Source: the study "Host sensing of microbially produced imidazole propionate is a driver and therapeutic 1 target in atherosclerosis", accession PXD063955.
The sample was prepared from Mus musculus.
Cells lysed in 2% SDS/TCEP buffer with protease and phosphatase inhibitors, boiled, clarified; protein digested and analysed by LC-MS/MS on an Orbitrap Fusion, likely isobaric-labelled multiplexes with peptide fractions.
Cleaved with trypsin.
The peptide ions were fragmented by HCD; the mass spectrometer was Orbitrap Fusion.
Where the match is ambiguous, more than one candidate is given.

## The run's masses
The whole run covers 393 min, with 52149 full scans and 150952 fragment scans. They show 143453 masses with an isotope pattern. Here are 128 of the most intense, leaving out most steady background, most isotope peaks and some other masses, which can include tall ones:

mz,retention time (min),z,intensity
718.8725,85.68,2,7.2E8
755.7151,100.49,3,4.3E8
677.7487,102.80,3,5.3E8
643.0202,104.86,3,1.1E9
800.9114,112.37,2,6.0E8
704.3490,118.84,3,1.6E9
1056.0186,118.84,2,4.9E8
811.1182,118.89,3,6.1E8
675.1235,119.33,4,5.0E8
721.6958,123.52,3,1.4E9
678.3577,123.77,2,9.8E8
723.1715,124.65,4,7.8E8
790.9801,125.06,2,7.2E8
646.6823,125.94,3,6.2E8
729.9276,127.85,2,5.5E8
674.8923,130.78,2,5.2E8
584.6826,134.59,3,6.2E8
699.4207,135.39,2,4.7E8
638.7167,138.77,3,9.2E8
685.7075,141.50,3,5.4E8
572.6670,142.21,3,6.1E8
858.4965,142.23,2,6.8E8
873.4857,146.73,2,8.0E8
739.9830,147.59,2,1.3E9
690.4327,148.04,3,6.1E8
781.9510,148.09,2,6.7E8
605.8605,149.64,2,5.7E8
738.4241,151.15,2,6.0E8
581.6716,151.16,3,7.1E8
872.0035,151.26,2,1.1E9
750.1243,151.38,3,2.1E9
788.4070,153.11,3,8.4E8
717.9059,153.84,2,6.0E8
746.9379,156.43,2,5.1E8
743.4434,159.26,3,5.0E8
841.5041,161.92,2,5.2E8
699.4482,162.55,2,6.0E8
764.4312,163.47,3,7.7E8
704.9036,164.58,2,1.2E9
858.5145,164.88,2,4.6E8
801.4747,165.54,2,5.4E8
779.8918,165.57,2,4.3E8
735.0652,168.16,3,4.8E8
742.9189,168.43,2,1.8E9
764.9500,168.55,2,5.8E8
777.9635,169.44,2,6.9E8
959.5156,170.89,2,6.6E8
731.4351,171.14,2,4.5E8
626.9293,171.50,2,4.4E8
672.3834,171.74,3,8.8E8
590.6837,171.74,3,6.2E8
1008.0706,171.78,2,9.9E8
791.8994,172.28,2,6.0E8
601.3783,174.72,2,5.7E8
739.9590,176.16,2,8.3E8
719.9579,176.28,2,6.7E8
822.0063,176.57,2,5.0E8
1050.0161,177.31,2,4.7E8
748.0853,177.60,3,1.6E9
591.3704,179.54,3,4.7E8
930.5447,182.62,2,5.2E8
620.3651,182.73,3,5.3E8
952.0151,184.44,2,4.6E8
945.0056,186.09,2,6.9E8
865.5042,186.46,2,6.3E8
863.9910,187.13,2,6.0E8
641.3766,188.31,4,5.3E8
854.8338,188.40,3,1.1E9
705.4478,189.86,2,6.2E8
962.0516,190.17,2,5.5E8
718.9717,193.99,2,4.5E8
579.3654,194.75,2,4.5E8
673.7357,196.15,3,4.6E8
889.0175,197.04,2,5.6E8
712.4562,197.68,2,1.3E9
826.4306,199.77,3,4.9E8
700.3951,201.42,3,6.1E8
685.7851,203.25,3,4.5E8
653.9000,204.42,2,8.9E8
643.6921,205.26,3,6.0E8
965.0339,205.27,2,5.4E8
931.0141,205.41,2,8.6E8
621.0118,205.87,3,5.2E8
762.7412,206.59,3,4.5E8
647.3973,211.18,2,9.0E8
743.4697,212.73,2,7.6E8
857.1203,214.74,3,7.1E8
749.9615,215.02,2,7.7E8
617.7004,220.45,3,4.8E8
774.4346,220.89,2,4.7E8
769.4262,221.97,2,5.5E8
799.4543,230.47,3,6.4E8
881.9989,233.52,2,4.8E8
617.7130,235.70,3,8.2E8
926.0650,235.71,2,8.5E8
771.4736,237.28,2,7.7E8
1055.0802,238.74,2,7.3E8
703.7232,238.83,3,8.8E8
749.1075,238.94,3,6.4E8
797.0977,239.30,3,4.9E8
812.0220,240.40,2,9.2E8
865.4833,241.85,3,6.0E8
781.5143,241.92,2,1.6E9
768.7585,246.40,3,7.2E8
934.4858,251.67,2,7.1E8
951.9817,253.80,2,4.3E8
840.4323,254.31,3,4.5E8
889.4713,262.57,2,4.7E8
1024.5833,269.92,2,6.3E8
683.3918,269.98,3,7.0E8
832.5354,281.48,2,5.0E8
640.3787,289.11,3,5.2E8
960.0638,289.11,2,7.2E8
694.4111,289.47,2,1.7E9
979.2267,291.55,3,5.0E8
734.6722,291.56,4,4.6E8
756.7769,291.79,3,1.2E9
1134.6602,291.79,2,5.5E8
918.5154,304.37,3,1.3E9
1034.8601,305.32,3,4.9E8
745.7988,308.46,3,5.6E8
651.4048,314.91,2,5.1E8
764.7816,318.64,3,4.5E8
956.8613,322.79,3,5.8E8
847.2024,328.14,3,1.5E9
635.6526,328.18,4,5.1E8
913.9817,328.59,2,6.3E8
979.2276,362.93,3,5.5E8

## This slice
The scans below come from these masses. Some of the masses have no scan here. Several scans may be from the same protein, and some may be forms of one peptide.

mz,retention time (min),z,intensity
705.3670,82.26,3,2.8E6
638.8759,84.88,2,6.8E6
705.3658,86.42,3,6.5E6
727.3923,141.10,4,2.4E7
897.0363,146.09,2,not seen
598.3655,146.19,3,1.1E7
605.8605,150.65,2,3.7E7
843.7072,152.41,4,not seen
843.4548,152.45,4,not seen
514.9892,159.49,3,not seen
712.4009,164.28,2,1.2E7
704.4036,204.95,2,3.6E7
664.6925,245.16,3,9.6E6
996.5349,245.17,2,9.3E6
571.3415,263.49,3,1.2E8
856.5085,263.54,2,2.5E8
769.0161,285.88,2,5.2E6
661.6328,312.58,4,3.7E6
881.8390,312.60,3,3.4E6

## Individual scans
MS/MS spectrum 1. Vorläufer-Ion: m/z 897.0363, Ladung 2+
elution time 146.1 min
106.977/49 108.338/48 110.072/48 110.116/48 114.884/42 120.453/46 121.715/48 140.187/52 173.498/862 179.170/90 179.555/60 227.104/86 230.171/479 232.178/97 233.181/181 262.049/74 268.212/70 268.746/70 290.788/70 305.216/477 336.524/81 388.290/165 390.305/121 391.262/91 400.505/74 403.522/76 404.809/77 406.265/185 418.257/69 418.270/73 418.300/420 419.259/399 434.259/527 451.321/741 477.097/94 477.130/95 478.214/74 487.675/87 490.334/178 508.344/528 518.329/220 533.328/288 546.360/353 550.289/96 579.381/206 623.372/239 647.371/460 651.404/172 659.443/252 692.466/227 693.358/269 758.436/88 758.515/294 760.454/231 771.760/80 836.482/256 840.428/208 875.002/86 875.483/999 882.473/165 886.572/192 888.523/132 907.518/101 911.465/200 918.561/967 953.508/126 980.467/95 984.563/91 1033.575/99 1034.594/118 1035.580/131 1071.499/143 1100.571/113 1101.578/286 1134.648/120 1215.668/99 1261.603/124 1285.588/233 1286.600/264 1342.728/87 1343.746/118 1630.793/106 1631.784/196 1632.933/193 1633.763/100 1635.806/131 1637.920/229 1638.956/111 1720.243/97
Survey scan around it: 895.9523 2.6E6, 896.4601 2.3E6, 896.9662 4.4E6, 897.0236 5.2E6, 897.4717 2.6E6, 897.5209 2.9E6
Marked peaks: 305.22 whole tag; 390.31 a1; 418.30 b1; 451.32 y1; 546.36 b2; 651.40 y3; 659.44 b3; 758.52 b4; 836.48 y5; 886.57 b5; 907.52 y6; 1035.58 y7; 1134.65 y8
Top hit: [TMTpro]-LQLVQAGQAEK[TMTpro]
Certainty: probable, 90%
From: Phenylalanine--tRNA ligase alpha subunit (Farsa, Q8C0C7)

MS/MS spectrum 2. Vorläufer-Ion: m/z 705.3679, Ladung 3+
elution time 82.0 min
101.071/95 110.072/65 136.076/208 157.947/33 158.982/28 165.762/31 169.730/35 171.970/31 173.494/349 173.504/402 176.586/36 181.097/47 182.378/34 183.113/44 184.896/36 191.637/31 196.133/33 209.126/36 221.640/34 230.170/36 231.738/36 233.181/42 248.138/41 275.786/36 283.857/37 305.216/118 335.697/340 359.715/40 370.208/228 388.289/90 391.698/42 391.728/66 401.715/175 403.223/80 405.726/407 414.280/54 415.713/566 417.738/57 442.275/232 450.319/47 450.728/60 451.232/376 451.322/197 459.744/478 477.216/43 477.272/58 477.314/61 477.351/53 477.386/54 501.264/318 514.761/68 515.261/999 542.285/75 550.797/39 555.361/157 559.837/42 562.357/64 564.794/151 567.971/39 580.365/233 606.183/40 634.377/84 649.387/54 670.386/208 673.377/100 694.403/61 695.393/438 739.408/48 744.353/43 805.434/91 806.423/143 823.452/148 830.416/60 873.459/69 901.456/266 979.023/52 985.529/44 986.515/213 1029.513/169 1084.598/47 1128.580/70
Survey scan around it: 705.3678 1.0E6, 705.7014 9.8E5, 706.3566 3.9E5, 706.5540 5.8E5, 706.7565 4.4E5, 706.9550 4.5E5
Marked peaks: 101.07 imm. Q; 110.07 imm. H; 136.08 imm. Y; 221.64 b1^2; 305.22 whole tag; 335.70 b3^2; 403.22 y4-H2O^2; 414.28 a1; 415.71 b4^2; 442.28 b1; 451.23 b5^2; 451.32 y1; 515.26 b6^2; 555.36 b2; 562.36 y2-H2O; 564.79 b7^2; 580.37 y2; 670.39 b3; 695.39 y3; 805.43 y4-H2O; 806.42 y4-NH3; 823.45 y4; 830.42 b4; 873.46 a5; 901.46 b5; 986.52 y5; 1029.51 b6; 1128.58 b7
Top hit: [TMTpro]-HIDC[Carbamidomethyl]AQVYQN[Deamidated]EK[TMTpro]
Certainty: confident, 98%
From: Aldo-keto reductase family 1 member B1 (Akr1b1, P45376)

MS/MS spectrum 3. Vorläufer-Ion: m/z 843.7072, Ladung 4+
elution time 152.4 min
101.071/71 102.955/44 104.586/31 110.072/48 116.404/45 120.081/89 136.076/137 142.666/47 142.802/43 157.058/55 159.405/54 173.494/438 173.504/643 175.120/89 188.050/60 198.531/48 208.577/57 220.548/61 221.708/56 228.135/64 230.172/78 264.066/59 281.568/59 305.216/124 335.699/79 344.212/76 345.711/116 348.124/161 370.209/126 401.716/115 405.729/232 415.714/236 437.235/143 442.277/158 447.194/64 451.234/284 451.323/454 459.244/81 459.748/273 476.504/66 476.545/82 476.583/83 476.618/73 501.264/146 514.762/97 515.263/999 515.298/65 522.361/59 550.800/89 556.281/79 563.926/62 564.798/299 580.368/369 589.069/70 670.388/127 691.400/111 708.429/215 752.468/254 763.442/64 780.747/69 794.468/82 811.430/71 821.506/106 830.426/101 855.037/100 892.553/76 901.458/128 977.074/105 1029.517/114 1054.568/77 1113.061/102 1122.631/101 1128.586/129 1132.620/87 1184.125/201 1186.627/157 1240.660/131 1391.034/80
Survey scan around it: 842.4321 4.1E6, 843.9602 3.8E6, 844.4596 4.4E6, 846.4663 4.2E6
Against scan 2, the neutral mass is about 1257.72 Da heavier. Recurring here: that scan's b5, b5^2, b6, b6^2, b7, b7^2, y1 and y2.
Marked peaks: 101.07 imm. Q; 110.07 imm. H; 136.08 imm. Y; 228.14 int(QV); 305.22 whole tag; 335.70 b3^2; 345.71 y3-H2O^2; 415.71 b4^2; 442.28 b1; 451.23 b5^2; 451.32 y1; 515.26 b6^2; 556.28 b7-NH3^2; 564.80 b7^2; 580.37 y2; 670.39 b3; 691.40 y3-NH3; 708.43 y3; 821.51 y4; 830.43 b4; 855.04 y10^2; 892.55 y5; 901.46 b5; 977.07 y12^2; 1029.52 b6; 1113.06 b13^2; 1122.63 y14^2; 1128.59 b7; 1240.66 b16^2
Top hit: [TMTpro]-HIDC[Carbamidomethyl]AQVYQN[Deamidated]EK[TMTpro]EVGVALQEK[TMTpro]
Certainty: probable, 85%
Competing matches: [TMTpro]-HIDC[Carbamidomethyl]AQVYQ[Deamidated]NEK[TMTpro]EVGVALQEK[TMTpro] (unlikely, 10%)
Localization is not certain.
From: Aldo-keto reductase family 1 member B1 (Akr1b1, P45376)

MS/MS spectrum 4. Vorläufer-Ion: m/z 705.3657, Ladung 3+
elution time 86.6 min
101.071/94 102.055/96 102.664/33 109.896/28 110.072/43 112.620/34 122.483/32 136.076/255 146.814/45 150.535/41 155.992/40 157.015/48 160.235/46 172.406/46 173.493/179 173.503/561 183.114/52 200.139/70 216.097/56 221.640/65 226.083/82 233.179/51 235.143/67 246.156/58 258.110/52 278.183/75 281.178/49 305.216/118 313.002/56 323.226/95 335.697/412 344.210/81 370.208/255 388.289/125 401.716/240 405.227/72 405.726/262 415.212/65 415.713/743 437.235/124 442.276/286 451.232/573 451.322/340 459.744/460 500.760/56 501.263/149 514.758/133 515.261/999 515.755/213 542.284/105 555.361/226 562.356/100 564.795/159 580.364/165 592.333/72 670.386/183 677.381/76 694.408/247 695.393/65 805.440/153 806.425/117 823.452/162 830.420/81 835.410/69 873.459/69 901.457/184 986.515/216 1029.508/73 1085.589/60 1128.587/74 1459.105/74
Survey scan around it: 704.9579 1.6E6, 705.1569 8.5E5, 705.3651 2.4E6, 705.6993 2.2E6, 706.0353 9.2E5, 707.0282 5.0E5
Same precursor as scan 2, but 5 min later. A modification may sit on another residue here, which would move the fragments between the two sites. The peaks in common include scan 2's b6, b6^2, b7, b7^2, y1, y2, y4 and y5.
Marked peaks: 101.07 imm. Q; 102.06 imm. E; 110.07 imm. H; 136.08 imm. Y; 221.64 b1^2; 278.18 b2^2; 305.22 whole tag; 335.70 b3^2; 415.71 b4^2; 442.28 b1; 451.23 b5^2; 451.32 y1; 515.26 b6^2; 555.36 b2; 562.36 y2-H2O; 564.80 b7^2; 580.36 y2; 670.39 b3; 677.38 y3-NH3; 694.41 y3; 805.44 y4-H2O; 806.43 y4-NH3; 823.45 y4; 830.42 b4; 873.46 a5; 901.46 b5; 986.52 y5; 1029.51 b6; 1085.59 y6; 1128.59 b7
Top hit: [TMTpro]-HIDC[Carbamidomethyl]AQVYQ[Deamidated]NEK[TMTpro]
Certainty: likely, 65%
Competing matches: [TMTpro]-HIDC[Carbamidomethyl]AQVYQN[Deamidated]EK[TMTpro] (unlikely, 35%)
Localization is not certain.
From: Aldo-keto reductase family 1 member B1 (Akr1b1, P45376)

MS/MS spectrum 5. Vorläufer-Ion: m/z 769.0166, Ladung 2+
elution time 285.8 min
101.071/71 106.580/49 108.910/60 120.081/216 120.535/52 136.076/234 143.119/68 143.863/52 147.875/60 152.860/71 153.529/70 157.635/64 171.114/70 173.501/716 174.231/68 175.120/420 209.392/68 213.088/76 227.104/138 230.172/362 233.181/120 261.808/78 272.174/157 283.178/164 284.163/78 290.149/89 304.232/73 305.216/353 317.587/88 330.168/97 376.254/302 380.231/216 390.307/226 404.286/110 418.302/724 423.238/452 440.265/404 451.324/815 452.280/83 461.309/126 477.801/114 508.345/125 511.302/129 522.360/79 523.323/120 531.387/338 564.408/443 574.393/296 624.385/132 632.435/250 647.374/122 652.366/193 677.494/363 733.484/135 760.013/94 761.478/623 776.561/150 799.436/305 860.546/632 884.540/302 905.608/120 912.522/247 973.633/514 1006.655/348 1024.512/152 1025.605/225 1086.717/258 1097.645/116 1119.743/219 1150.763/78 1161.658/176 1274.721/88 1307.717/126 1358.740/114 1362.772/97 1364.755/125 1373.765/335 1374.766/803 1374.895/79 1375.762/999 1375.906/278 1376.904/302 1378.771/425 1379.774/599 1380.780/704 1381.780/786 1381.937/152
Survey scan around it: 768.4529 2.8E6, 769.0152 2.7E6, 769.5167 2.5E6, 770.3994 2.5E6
Marked peaks: 305.22 whole tag; 330.17 int(TEV); 390.31 a1; 418.30 b1; 451.32 y1; 531.39 b2; 564.41 y2; 632.44 b3; 677.49 y3; 733.48 a4; 760.01 parent-H2O^2; 761.48 b4; 776.56 y4; 860.55 b5; 905.61 y5; 973.63 b6; 1006.66 y6; 1086.72 b7; 1119.74 y7
Top hit: [TMTpro]-LLTEVILK[TMTpro]
Certainty: confident, 99%
From: Phenylalanine--tRNA ligase alpha subunit (Farsa, Q8C0C7)

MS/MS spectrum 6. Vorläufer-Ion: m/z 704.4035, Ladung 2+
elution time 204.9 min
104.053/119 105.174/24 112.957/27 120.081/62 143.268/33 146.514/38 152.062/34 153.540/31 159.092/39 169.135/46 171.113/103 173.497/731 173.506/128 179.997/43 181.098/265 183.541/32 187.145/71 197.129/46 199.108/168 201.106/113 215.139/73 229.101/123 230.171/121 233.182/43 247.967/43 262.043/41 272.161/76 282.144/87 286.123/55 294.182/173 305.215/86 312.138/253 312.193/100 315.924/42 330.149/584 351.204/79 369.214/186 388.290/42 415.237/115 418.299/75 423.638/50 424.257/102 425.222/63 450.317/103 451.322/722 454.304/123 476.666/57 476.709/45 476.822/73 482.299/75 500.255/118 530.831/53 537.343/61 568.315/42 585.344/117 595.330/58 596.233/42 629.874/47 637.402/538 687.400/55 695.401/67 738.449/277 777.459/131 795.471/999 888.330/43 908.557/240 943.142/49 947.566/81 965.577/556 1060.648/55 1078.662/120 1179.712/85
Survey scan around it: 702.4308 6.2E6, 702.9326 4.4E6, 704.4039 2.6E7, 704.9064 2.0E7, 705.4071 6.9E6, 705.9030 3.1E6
Marked peaks: 104.05 imm. M; 159.09 imm. W; 171.11 int(LG); 181.10 int(PT-H2O); 187.15 int(TL-CO); 197.13 int(TL-H2O); 199.11 int(PT); 201.11 a2; 215.14 int(TL); 229.10 b2; 272.16 int(TLG); 294.18 int(PTL-H2O); 305.22 whole tag; 312.14 b3-H2O; 312.19 int(PTL); 330.15 b3; 369.21 int(PTLG); 425.22 b4-H2O; 451.32 y1; 482.30 int(PTLGL); 500.26 b5; 530.83 y7-H2O^2; 595.33 b6-H2O; 629.87 y9-H2O^2; 637.40 y2; 695.40 parent-H2O^2; 738.45 y3; 777.46 y4-H2O; 795.47 y4; 908.56 y5; 947.57 y6-H2O; 965.58 y6; 1060.65 y7-H2O; 1078.66 y7; 1179.71 y8
Top hit: MPTLGLGTWK[TMTpro]
Certainty: confident, 99%
From: Aldo-keto reductase family 1 member B1 (Akr1b1, P45376)

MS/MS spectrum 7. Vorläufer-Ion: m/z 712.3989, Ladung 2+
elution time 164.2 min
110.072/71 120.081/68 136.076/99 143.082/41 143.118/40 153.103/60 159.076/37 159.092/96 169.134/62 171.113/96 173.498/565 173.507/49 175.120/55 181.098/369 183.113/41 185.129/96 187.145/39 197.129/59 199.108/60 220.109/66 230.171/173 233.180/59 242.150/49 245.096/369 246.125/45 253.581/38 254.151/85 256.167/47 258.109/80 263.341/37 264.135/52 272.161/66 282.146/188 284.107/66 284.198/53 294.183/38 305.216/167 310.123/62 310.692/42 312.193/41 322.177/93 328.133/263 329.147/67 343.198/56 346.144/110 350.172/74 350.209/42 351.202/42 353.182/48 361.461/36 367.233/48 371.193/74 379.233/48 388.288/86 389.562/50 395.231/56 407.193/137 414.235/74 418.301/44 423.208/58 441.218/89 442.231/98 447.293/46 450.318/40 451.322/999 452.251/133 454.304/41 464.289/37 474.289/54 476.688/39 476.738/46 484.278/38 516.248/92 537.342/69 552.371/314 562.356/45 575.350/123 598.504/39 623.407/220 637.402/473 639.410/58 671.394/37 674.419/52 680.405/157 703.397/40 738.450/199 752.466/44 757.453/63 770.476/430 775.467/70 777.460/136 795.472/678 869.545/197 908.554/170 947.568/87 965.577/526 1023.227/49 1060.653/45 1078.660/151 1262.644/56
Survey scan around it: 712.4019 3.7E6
Relative to scan 6, the neutral mass is about 15.99 Da heavier. The peaks in common include that scan's y1, y2, y3, y4, y5, y6 and y7. Shifted by that mass: that scan's b2 to 245.10, b3 to 346.14, b5 to 516.25.
Marked peaks: 159.09 imm. W; 181.10 b2-CH4SO; 245.10 b2; 254.15 int(TLG-H2O); 272.16 int(TLG); 282.15 b3-CH4SO; 284.20 int(LGL); 294.18 int(PTL-H2O); 305.22 whole tag; 312.19 int(PTL); 328.13 b3-H2O; 346.14 b3; 395.23 b4-CH4SO; 441.22 b4-H2O; 451.32 y1; 452.25 b5-CH4SO; 474.29 y6-H2O^2; 516.25 b5; 637.40 y2; 680.41 parent-CH4SO^2; 703.40 parent-H2O^2; 738.45 y3; 777.46 y4-H2O; 795.47 y4; 908.55 y5; 947.57 y6-H2O; 965.58 y6; 1060.65 y7-H2O; 1078.66 y7
Top hit: M[Oxidation]PTLGLGTWK[TMTpro]
Certainty: probable, 85%
Competing matches: MP[Oxidation]TLGLGTWK[TMTpro] (unlikely, 10%)
Localization is not certain.
From: Aldo-keto reductase family 1 member B1 (Akr1b1, P45376)

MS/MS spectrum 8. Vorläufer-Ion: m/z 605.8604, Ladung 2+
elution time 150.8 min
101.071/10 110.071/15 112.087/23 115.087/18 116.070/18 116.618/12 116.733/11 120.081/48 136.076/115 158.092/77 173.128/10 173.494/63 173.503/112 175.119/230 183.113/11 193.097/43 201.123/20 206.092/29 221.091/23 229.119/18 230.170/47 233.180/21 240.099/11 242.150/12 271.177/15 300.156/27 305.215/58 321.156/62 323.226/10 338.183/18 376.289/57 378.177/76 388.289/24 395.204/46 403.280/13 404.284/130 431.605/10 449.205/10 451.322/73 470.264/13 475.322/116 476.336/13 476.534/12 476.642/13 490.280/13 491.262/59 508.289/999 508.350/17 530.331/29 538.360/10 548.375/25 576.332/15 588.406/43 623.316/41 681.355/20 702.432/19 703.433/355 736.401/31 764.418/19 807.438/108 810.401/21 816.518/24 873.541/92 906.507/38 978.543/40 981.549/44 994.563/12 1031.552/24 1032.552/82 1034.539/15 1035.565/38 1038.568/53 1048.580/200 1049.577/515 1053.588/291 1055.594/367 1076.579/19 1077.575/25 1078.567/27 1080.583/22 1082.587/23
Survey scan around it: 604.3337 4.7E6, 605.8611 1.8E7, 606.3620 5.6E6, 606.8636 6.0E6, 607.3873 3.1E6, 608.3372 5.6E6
Marked peaks: 112.09 imm. R-NH3; 136.08 imm. Y; 158.09 y1-NH3; 175.12 y1; 193.10 int(GY-CO); 201.12 int(ID-CO); 221.09 int(GY); 229.12 int(ID); 300.16 int(AID); 305.22 whole tag; 321.16 y2-NH3; 338.18 y2; 376.29 a1; 378.18 y3-NH3; 395.20 y3; 404.28 b1; 449.21 int(DLGY); 475.32 b2; 490.28 y4-H2O; 491.26 y4-NH3; 508.29 y4; 588.41 b3; 623.32 y5; 703.43 b4; 736.40 y6; 807.44 y7; 816.52 b5; 873.54 b6
Top hit: [TMTpro]-VAIDLGYR
Certainty: confident, 99%
From: Aldo-keto reductase family 1 member B1 (Akr1b1, P45376)

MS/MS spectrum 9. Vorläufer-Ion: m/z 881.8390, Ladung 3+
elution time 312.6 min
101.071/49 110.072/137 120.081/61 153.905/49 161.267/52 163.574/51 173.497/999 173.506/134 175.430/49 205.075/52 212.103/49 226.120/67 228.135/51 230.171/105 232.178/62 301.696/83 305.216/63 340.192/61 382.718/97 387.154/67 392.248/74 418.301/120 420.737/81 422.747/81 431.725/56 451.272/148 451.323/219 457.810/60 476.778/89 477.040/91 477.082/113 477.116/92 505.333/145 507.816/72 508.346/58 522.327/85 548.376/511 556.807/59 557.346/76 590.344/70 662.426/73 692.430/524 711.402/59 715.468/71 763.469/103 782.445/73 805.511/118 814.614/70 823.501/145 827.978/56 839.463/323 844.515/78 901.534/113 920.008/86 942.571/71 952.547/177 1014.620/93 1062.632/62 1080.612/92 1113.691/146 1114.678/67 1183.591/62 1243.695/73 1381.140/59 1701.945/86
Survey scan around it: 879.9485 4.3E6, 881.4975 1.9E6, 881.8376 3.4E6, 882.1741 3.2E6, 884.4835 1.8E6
Marked peaks: 101.07 imm. Q; 110.07 imm. H; 305.22 whole tag; 392.25 b1; 451.32 y1; 505.33 b2; 508.35 y2; 692.43 y4; 715.47 b4; 805.51 y5; 844.52 b5; 901.53 b6; 920.01 b14^2; 942.57 y6; 1014.62 b7; 1113.69 b8; 1701.95 b13
Top hit: [TMTpro]-SIPLEGLVQSELMHLPSGK[TMTpro]
Certainty: confident, 99%
From: Phenylalanine--tRNA ligase alpha subunit (Farsa, Q8C0C7)

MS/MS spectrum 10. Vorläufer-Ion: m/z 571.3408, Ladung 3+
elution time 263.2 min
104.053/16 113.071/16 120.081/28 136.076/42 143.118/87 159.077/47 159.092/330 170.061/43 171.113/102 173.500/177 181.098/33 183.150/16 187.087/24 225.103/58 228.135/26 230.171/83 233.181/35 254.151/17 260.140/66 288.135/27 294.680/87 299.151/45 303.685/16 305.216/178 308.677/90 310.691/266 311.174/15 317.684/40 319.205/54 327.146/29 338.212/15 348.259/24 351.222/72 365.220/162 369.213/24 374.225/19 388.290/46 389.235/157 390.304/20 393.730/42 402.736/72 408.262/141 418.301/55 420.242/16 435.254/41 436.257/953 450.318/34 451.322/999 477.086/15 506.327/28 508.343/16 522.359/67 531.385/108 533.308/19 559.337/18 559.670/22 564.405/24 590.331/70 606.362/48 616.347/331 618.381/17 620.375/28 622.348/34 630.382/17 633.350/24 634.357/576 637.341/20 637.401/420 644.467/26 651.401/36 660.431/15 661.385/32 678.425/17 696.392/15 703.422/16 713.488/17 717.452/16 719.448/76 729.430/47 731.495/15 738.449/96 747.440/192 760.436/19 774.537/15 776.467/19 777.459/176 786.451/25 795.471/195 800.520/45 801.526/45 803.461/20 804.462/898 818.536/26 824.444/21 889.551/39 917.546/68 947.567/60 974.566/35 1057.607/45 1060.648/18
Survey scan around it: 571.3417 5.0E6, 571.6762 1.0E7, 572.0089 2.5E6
Against scan 6, the neutral mass is about 304.21 Da heavier. Shared peaks include scan 6's y1, y2, y3 and y4. Moved by the same mass: scan 6's b2 to 533.31, b3 to 634.36, b5 to 804.46.
Marked peaks: 104.05 imm. M; 143.12 int(LG-CO); 159.08 int(GT); 159.09 imm. W; 171.11 int(LG); 228.14 int(GLG); 260.14 int(TW-CO); 288.14 int(TW); 305.22 whole tag; 310.69 y2-NH3^2; 319.21 y2^2; 369.21 int(PTLG); 389.24 y4-H2O^2; 408.26 a1; 436.26 b1; 451.32 y1; 533.31 b2; 606.36 a3; 616.35 b3-H2O; 620.38 y2-NH3; 634.36 b3; 637.40 y2; 719.45 a4; 729.43 b4-H2O; 738.45 y3; 747.44 b4; 776.47 a5; 777.46 y4-H2O; 786.45 b5-H2O; 795.47 y4; 804.46 b5; 889.55 a6; 917.55 b6; 947.57 y6-H2O; 974.57 b7; 1057.61 b8-H2O; 1060.65 y7-H2O
Top hit: [TMTpro]-MPTLGLGTWK[TMTpro]
Certainty: confident, 99%
From: Aldo-keto reductase family 1 member B1 (Akr1b1, P45376)

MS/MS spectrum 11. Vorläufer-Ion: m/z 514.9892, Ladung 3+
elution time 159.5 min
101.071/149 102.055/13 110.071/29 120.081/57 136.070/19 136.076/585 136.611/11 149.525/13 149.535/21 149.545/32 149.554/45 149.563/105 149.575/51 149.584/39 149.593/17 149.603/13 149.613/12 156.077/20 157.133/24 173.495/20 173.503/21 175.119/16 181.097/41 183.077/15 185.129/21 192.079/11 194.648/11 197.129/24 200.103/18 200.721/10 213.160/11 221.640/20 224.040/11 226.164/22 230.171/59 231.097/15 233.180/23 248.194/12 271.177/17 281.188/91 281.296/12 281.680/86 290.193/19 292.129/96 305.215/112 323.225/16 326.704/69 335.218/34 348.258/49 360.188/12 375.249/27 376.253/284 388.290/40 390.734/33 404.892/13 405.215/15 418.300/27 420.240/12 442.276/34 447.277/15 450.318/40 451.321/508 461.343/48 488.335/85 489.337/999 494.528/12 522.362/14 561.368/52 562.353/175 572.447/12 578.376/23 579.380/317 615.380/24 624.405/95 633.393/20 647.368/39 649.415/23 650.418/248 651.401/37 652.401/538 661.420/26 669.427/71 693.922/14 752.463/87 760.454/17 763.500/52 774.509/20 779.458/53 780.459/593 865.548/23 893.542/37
Marked peaks: 101.07 imm. Q; 136.08 imm. Y; 157.13 int(LA-CO); 185.13 int(LA); 200.10 int(AQ); 226.16 y1^2; 281.68 y2-NH3^2; 290.19 y2^2; 292.13 int(YQ); 305.22 whole tag; 348.26 a1; 376.25 b1; 405.22 int(LYQ); 451.32 y1; 461.34 a2; 489.34 b2; 561.37 y2-H2O; 562.35 y2-NH3; 579.38 y2; 624.41 a3; 633.39 y3-NH3; 650.42 y3; 652.40 b3; 752.46 a4; 763.50 y4; 780.46 b4; 865.55 a5; 893.54 b5
Top hit: [TMTpro]-ALYQLAQK[TMTpro]
Certainty: confident, 99%
From: Phenylalanine--tRNA ligase alpha subunit (Farsa, Q8C0C7)

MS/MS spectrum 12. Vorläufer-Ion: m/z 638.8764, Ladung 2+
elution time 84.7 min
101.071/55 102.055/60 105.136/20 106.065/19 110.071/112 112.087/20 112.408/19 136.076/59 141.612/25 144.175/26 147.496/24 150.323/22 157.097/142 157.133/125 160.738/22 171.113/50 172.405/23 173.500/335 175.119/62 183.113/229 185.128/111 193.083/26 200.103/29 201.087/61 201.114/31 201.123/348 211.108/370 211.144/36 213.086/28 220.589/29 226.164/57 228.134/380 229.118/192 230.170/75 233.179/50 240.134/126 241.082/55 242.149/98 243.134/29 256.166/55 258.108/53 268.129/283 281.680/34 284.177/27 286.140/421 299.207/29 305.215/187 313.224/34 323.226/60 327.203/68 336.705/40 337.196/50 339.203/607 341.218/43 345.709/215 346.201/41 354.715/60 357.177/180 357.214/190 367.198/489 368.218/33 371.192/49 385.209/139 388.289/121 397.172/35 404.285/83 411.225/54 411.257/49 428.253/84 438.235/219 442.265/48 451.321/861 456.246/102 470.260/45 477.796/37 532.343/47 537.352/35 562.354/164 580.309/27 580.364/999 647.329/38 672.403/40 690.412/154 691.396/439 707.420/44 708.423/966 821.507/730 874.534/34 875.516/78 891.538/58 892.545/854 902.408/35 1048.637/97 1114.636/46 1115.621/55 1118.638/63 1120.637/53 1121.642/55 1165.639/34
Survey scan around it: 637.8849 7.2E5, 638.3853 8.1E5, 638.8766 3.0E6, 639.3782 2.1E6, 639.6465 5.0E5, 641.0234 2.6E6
Relative to scan 3, the neutral mass is about 2095.06 Da lighter. Recurring here: scan 3's y1, y2, y3, y4 and y5.
Marked peaks: 101.07 imm. Q; 102.06 a1; 157.10 int(VG); 157.13 int(AL-CO); 171.11 int(VA); 185.13 int(AL); 201.12 a2; 211.11 b2-H2O; 228.13 int(GVA); 229.12 b2; 242.15 int(LQ); 256.17 int(VGV); 258.11 int(QE); 268.13 b3-H2O; 286.14 b3; 305.22 whole tag; 327.20 int(VGVA); 341.22 int(GVAL); 357.21 a4; 367.20 b4-H2O; 371.19 int(LQE); 385.21 b4; 411.26 y4^2; 428.25 a5; 438.24 b5-H2O; 451.32 y1; 456.25 b5; 562.35 y2-H2O; 580.36 y2; 690.41 y3-H2O; 691.40 y3-NH3; 708.42 y3; 821.51 y4; 874.53 y5-H2O; 875.52 y5-NH3; 892.55 y5; 1048.64 y7
Top hit: EVGVALQEK[TMTpro]
Certainty: confident, 99%
From: Aldo-keto reductase family 1 member B1 (Akr1b1, P45376)

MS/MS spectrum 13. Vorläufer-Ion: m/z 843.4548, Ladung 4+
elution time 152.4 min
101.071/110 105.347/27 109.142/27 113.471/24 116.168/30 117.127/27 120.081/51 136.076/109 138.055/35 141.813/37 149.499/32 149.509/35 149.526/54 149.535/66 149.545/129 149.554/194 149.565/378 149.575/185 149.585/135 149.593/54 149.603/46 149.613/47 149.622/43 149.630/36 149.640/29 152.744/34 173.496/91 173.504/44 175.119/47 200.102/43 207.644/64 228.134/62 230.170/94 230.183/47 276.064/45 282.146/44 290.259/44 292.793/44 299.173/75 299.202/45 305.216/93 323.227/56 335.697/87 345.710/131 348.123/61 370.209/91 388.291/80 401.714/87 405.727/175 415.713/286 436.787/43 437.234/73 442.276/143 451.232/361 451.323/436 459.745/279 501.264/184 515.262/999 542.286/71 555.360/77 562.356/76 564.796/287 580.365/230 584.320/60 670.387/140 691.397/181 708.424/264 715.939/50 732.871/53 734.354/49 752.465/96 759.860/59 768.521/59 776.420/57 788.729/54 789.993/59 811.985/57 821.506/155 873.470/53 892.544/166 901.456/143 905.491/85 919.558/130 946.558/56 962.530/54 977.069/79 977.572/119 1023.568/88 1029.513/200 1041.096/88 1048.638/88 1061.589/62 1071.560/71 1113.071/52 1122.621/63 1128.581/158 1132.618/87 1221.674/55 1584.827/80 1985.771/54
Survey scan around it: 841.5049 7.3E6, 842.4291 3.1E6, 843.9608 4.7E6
Relative to scan 3, this peptide measures about 1.01 Da lighter. Shared peaks include scan 3's b6^2, b7, b7^2, y1, y2, y3, y4 and y5.
Marked peaks: 101.07 imm. Q; 136.08 imm. Y; 200.10 int(AQ); 228.13 int(QV); 276.06 int(DC[Carbamidomethyl]); 299.17 int(AQV); 305.22 whole tag; 335.70 b3^2; 345.71 y3-H2O^2; 415.71 b4^2; 442.28 b1; 451.23 b5^2; 451.32 y1; 515.26 b6^2; 555.36 b2; 562.36 y2-H2O; 564.80 b7^2; 580.37 y2; 670.39 b3; 691.40 y3-NH3; 708.42 y3; 821.51 y4; 892.54 y5; 901.46 b5; 919.56 y11^2; 1029.51 b6; 1048.64 y7; 1128.58 b7
Top hit: [TMTpro]-HIDC[Carbamidomethyl]AQVYQNEK[TMTpro]EVGVALQEK[TMTpro]
Certainty: probable, 90%
From: Aldo-keto reductase family 1 member B1 (Akr1b1, P45376)

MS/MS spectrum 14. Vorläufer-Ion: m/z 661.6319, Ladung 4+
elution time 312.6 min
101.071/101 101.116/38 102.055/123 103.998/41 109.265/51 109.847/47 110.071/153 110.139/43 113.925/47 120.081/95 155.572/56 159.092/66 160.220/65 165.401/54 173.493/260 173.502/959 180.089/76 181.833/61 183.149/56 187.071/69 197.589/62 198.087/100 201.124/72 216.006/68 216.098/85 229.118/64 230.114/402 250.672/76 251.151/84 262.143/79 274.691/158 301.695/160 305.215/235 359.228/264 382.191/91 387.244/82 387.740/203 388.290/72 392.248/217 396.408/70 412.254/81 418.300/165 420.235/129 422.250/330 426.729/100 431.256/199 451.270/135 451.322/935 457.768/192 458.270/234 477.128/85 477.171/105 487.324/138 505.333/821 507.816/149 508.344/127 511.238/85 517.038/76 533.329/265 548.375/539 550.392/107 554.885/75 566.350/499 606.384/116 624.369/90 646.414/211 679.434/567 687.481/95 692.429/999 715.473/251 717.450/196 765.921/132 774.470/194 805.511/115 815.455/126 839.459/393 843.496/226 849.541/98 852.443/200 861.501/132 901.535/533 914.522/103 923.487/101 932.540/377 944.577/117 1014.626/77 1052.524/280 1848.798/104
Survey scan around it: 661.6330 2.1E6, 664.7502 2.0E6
The same neutral mass as scan 9, at another charge and at about the same time. Shared peaks include scan 9's b2, b4, b6, b7, y1, y2, y4 and y5.
Marked peaks: 101.07 imm. Q; 102.06 imm. E; 110.07 imm. H; 305.22 whole tag; 382.19 int(LMH); 392.25 b1; 451.32 y1; 487.32 b2-H2O; 505.33 b2; 508.34 y2; 511.24 int(ELMH); 692.43 y4; 715.47 b4; 765.92 y11^2; 805.51 y5; 815.46 y12^2; 901.54 b6; 1014.63 b7
Top hit: [TMTpro]-SIPLEGLVQSELMHLPSGK[TMTpro]
Certainty: confident, 99%
From: Phenylalanine--tRNA ligase alpha subunit (Farsa, Q8C0C7)
Probable co-eluting peptide: [TMTpro]-IDLAGSALSGILDK[TMTpro] (3+, m/z 661.07): 533.33 b2; 566.35 y2; 646.41 b3; 679.43 y3; 717.45 b4; 774.47 b5; 849.54 y5; 861.50 b6; 932.54 b7

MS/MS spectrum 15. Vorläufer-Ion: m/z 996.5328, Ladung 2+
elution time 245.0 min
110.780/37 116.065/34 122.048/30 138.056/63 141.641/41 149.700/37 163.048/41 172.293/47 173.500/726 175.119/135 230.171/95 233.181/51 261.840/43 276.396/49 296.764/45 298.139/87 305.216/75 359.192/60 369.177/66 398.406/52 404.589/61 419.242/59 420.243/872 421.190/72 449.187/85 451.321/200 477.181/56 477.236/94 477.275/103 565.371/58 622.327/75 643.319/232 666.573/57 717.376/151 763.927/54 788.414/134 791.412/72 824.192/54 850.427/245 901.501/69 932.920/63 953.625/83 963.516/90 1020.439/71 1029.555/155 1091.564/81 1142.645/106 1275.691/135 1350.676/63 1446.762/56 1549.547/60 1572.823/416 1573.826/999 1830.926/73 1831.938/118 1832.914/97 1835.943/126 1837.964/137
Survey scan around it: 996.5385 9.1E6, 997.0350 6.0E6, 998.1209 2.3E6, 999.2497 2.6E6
Marked peaks: 175.12 y1; 298.14 int(PAE); 305.22 whole tag; 369.18 int(PAEA); 420.24 b1; 449.19 int(PMGY); 622.33 y5; 717.38 b4; 788.41 b5; 850.43 y7; 901.50 b6; 963.52 y8; 1029.56 b7; 1091.56 y9; 1142.65 b8; 1275.69 y11; 1572.82 y14
Top hit: [TMTpro]-DPAEALQLPMGYVQR
Certainty: confident, 99%
From: Phenylalanine--tRNA ligase alpha subunit (Farsa, Q8C0C7)

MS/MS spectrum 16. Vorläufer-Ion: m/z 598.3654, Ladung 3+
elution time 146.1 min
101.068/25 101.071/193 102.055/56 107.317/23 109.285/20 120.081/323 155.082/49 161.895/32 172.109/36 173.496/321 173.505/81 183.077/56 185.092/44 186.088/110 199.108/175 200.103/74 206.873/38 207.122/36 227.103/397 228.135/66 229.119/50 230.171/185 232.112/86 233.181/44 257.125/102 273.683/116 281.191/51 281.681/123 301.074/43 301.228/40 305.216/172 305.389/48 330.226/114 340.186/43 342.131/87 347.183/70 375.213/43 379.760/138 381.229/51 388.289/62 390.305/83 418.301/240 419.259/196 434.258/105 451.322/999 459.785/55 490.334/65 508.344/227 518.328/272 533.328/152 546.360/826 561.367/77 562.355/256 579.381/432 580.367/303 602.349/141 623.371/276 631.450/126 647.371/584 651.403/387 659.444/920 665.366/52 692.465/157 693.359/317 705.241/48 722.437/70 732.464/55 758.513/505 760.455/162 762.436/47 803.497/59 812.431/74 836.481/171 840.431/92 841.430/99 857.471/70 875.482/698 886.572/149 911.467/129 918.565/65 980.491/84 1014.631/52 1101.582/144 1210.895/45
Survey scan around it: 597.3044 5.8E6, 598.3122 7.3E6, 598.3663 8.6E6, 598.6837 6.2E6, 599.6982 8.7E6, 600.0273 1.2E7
Same neutral mass as scan 1, at another charge and at about the same time. The peaks in common include scan 1's b1, b2, b3, b4, b5, y1, y3 and y5.
Marked peaks: 101.07 imm. Q; 102.06 imm. E; 257.13 int(QAG); 281.68 y2-H2O^2; 305.22 whole tag; 381.23 y4-H2O^2; 390.31 a1; 418.30 b1; 451.32 y1; 546.36 b2; 562.36 y2-H2O; 580.37 y2; 631.45 a3; 651.40 y3; 659.44 b3; 758.51 b4; 762.44 y4-NH3; 836.48 y5; 886.57 b5; 1014.63 b7
Top hit: [TMTpro]-LQLVQAGQAEK[TMTpro]
Certainty: confident, 99%
From: Phenylalanine--tRNA ligase alpha subunit (Farsa, Q8C0C7)

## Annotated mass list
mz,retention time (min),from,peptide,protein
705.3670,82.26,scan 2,[TMTpro]-HIDC[Carbamidomethyl]AQVYQN[Deamidated]EK[TMTpro],Akr1b1
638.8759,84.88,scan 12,EVGVALQEK[TMTpro],Akr1b1
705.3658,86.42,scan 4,[TMTpro]-HIDC[Carbamidomethyl]AQVYQ[Deamidated]NEK[TMTpro] (site uncertain),Akr1b1
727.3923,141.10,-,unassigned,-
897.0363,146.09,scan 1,[TMTpro]-LQLVQAGQAEK[TMTpro],Farsa
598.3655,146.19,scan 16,[TMTpro]-LQLVQAGQAEK[TMTpro],Farsa
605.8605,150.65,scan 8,[TMTpro]-VAIDLGYR,Akr1b1
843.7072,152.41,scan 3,[TMTpro]-HIDC[Carbamidomethyl]AQVYQN[Deamidated]EK[TMTpro]EVGVALQEK[TMTpro] (site uncertain),Akr1b1
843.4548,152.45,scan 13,[TMTpro]-HIDC[Carbamidomethyl]AQVYQNEK[TMTpro]EVGVALQEK[TMTpro],Akr1b1
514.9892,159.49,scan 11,[TMTpro]-ALYQLAQK[TMTpro],Farsa
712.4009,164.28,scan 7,M[Oxidation]PTLGLGTWK[TMTpro] (site uncertain),Akr1b1
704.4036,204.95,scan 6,MPTLGLGTWK[TMTpro],Akr1b1
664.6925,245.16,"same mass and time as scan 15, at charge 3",[TMTpro]-DPAEALQLPMGYVQR,Farsa
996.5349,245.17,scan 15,[TMTpro]-DPAEALQLPMGYVQR,Farsa
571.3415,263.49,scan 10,[TMTpro]-MPTLGLGTWK[TMTpro],Akr1b1
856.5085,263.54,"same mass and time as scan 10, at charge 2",[TMTpro]-MPTLGLGTWK[TMTpro],Akr1b1
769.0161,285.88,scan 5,[TMTpro]-LLTEVILK[TMTpro],Farsa
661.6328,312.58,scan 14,[TMTpro]-SIPLEGLVQSELMHLPSGK[TMTpro],Farsa
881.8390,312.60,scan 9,[TMTpro]-SIPLEGLVQSELMHLPSGK[TMTpro],Farsa

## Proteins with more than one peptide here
- Scans 1, 5, 9, 11, 14, 15 and 16: 5 peptides of Phenylalanine--tRNA ligase alpha subunit (Farsa, Q8C0C7). These scans cover residues 83-101, 140-150, 164-171, 281-295 and 335-342 of its 508 residues.
- Scans 2, 3, 4, 6, 7, 8, 10, 12 and 13: 5 peptides of Aldo-keto reductase family 1 member B1 (Akr1b1, P45376). These scans cover residues 13-22 and 34-62 of its 316 residues.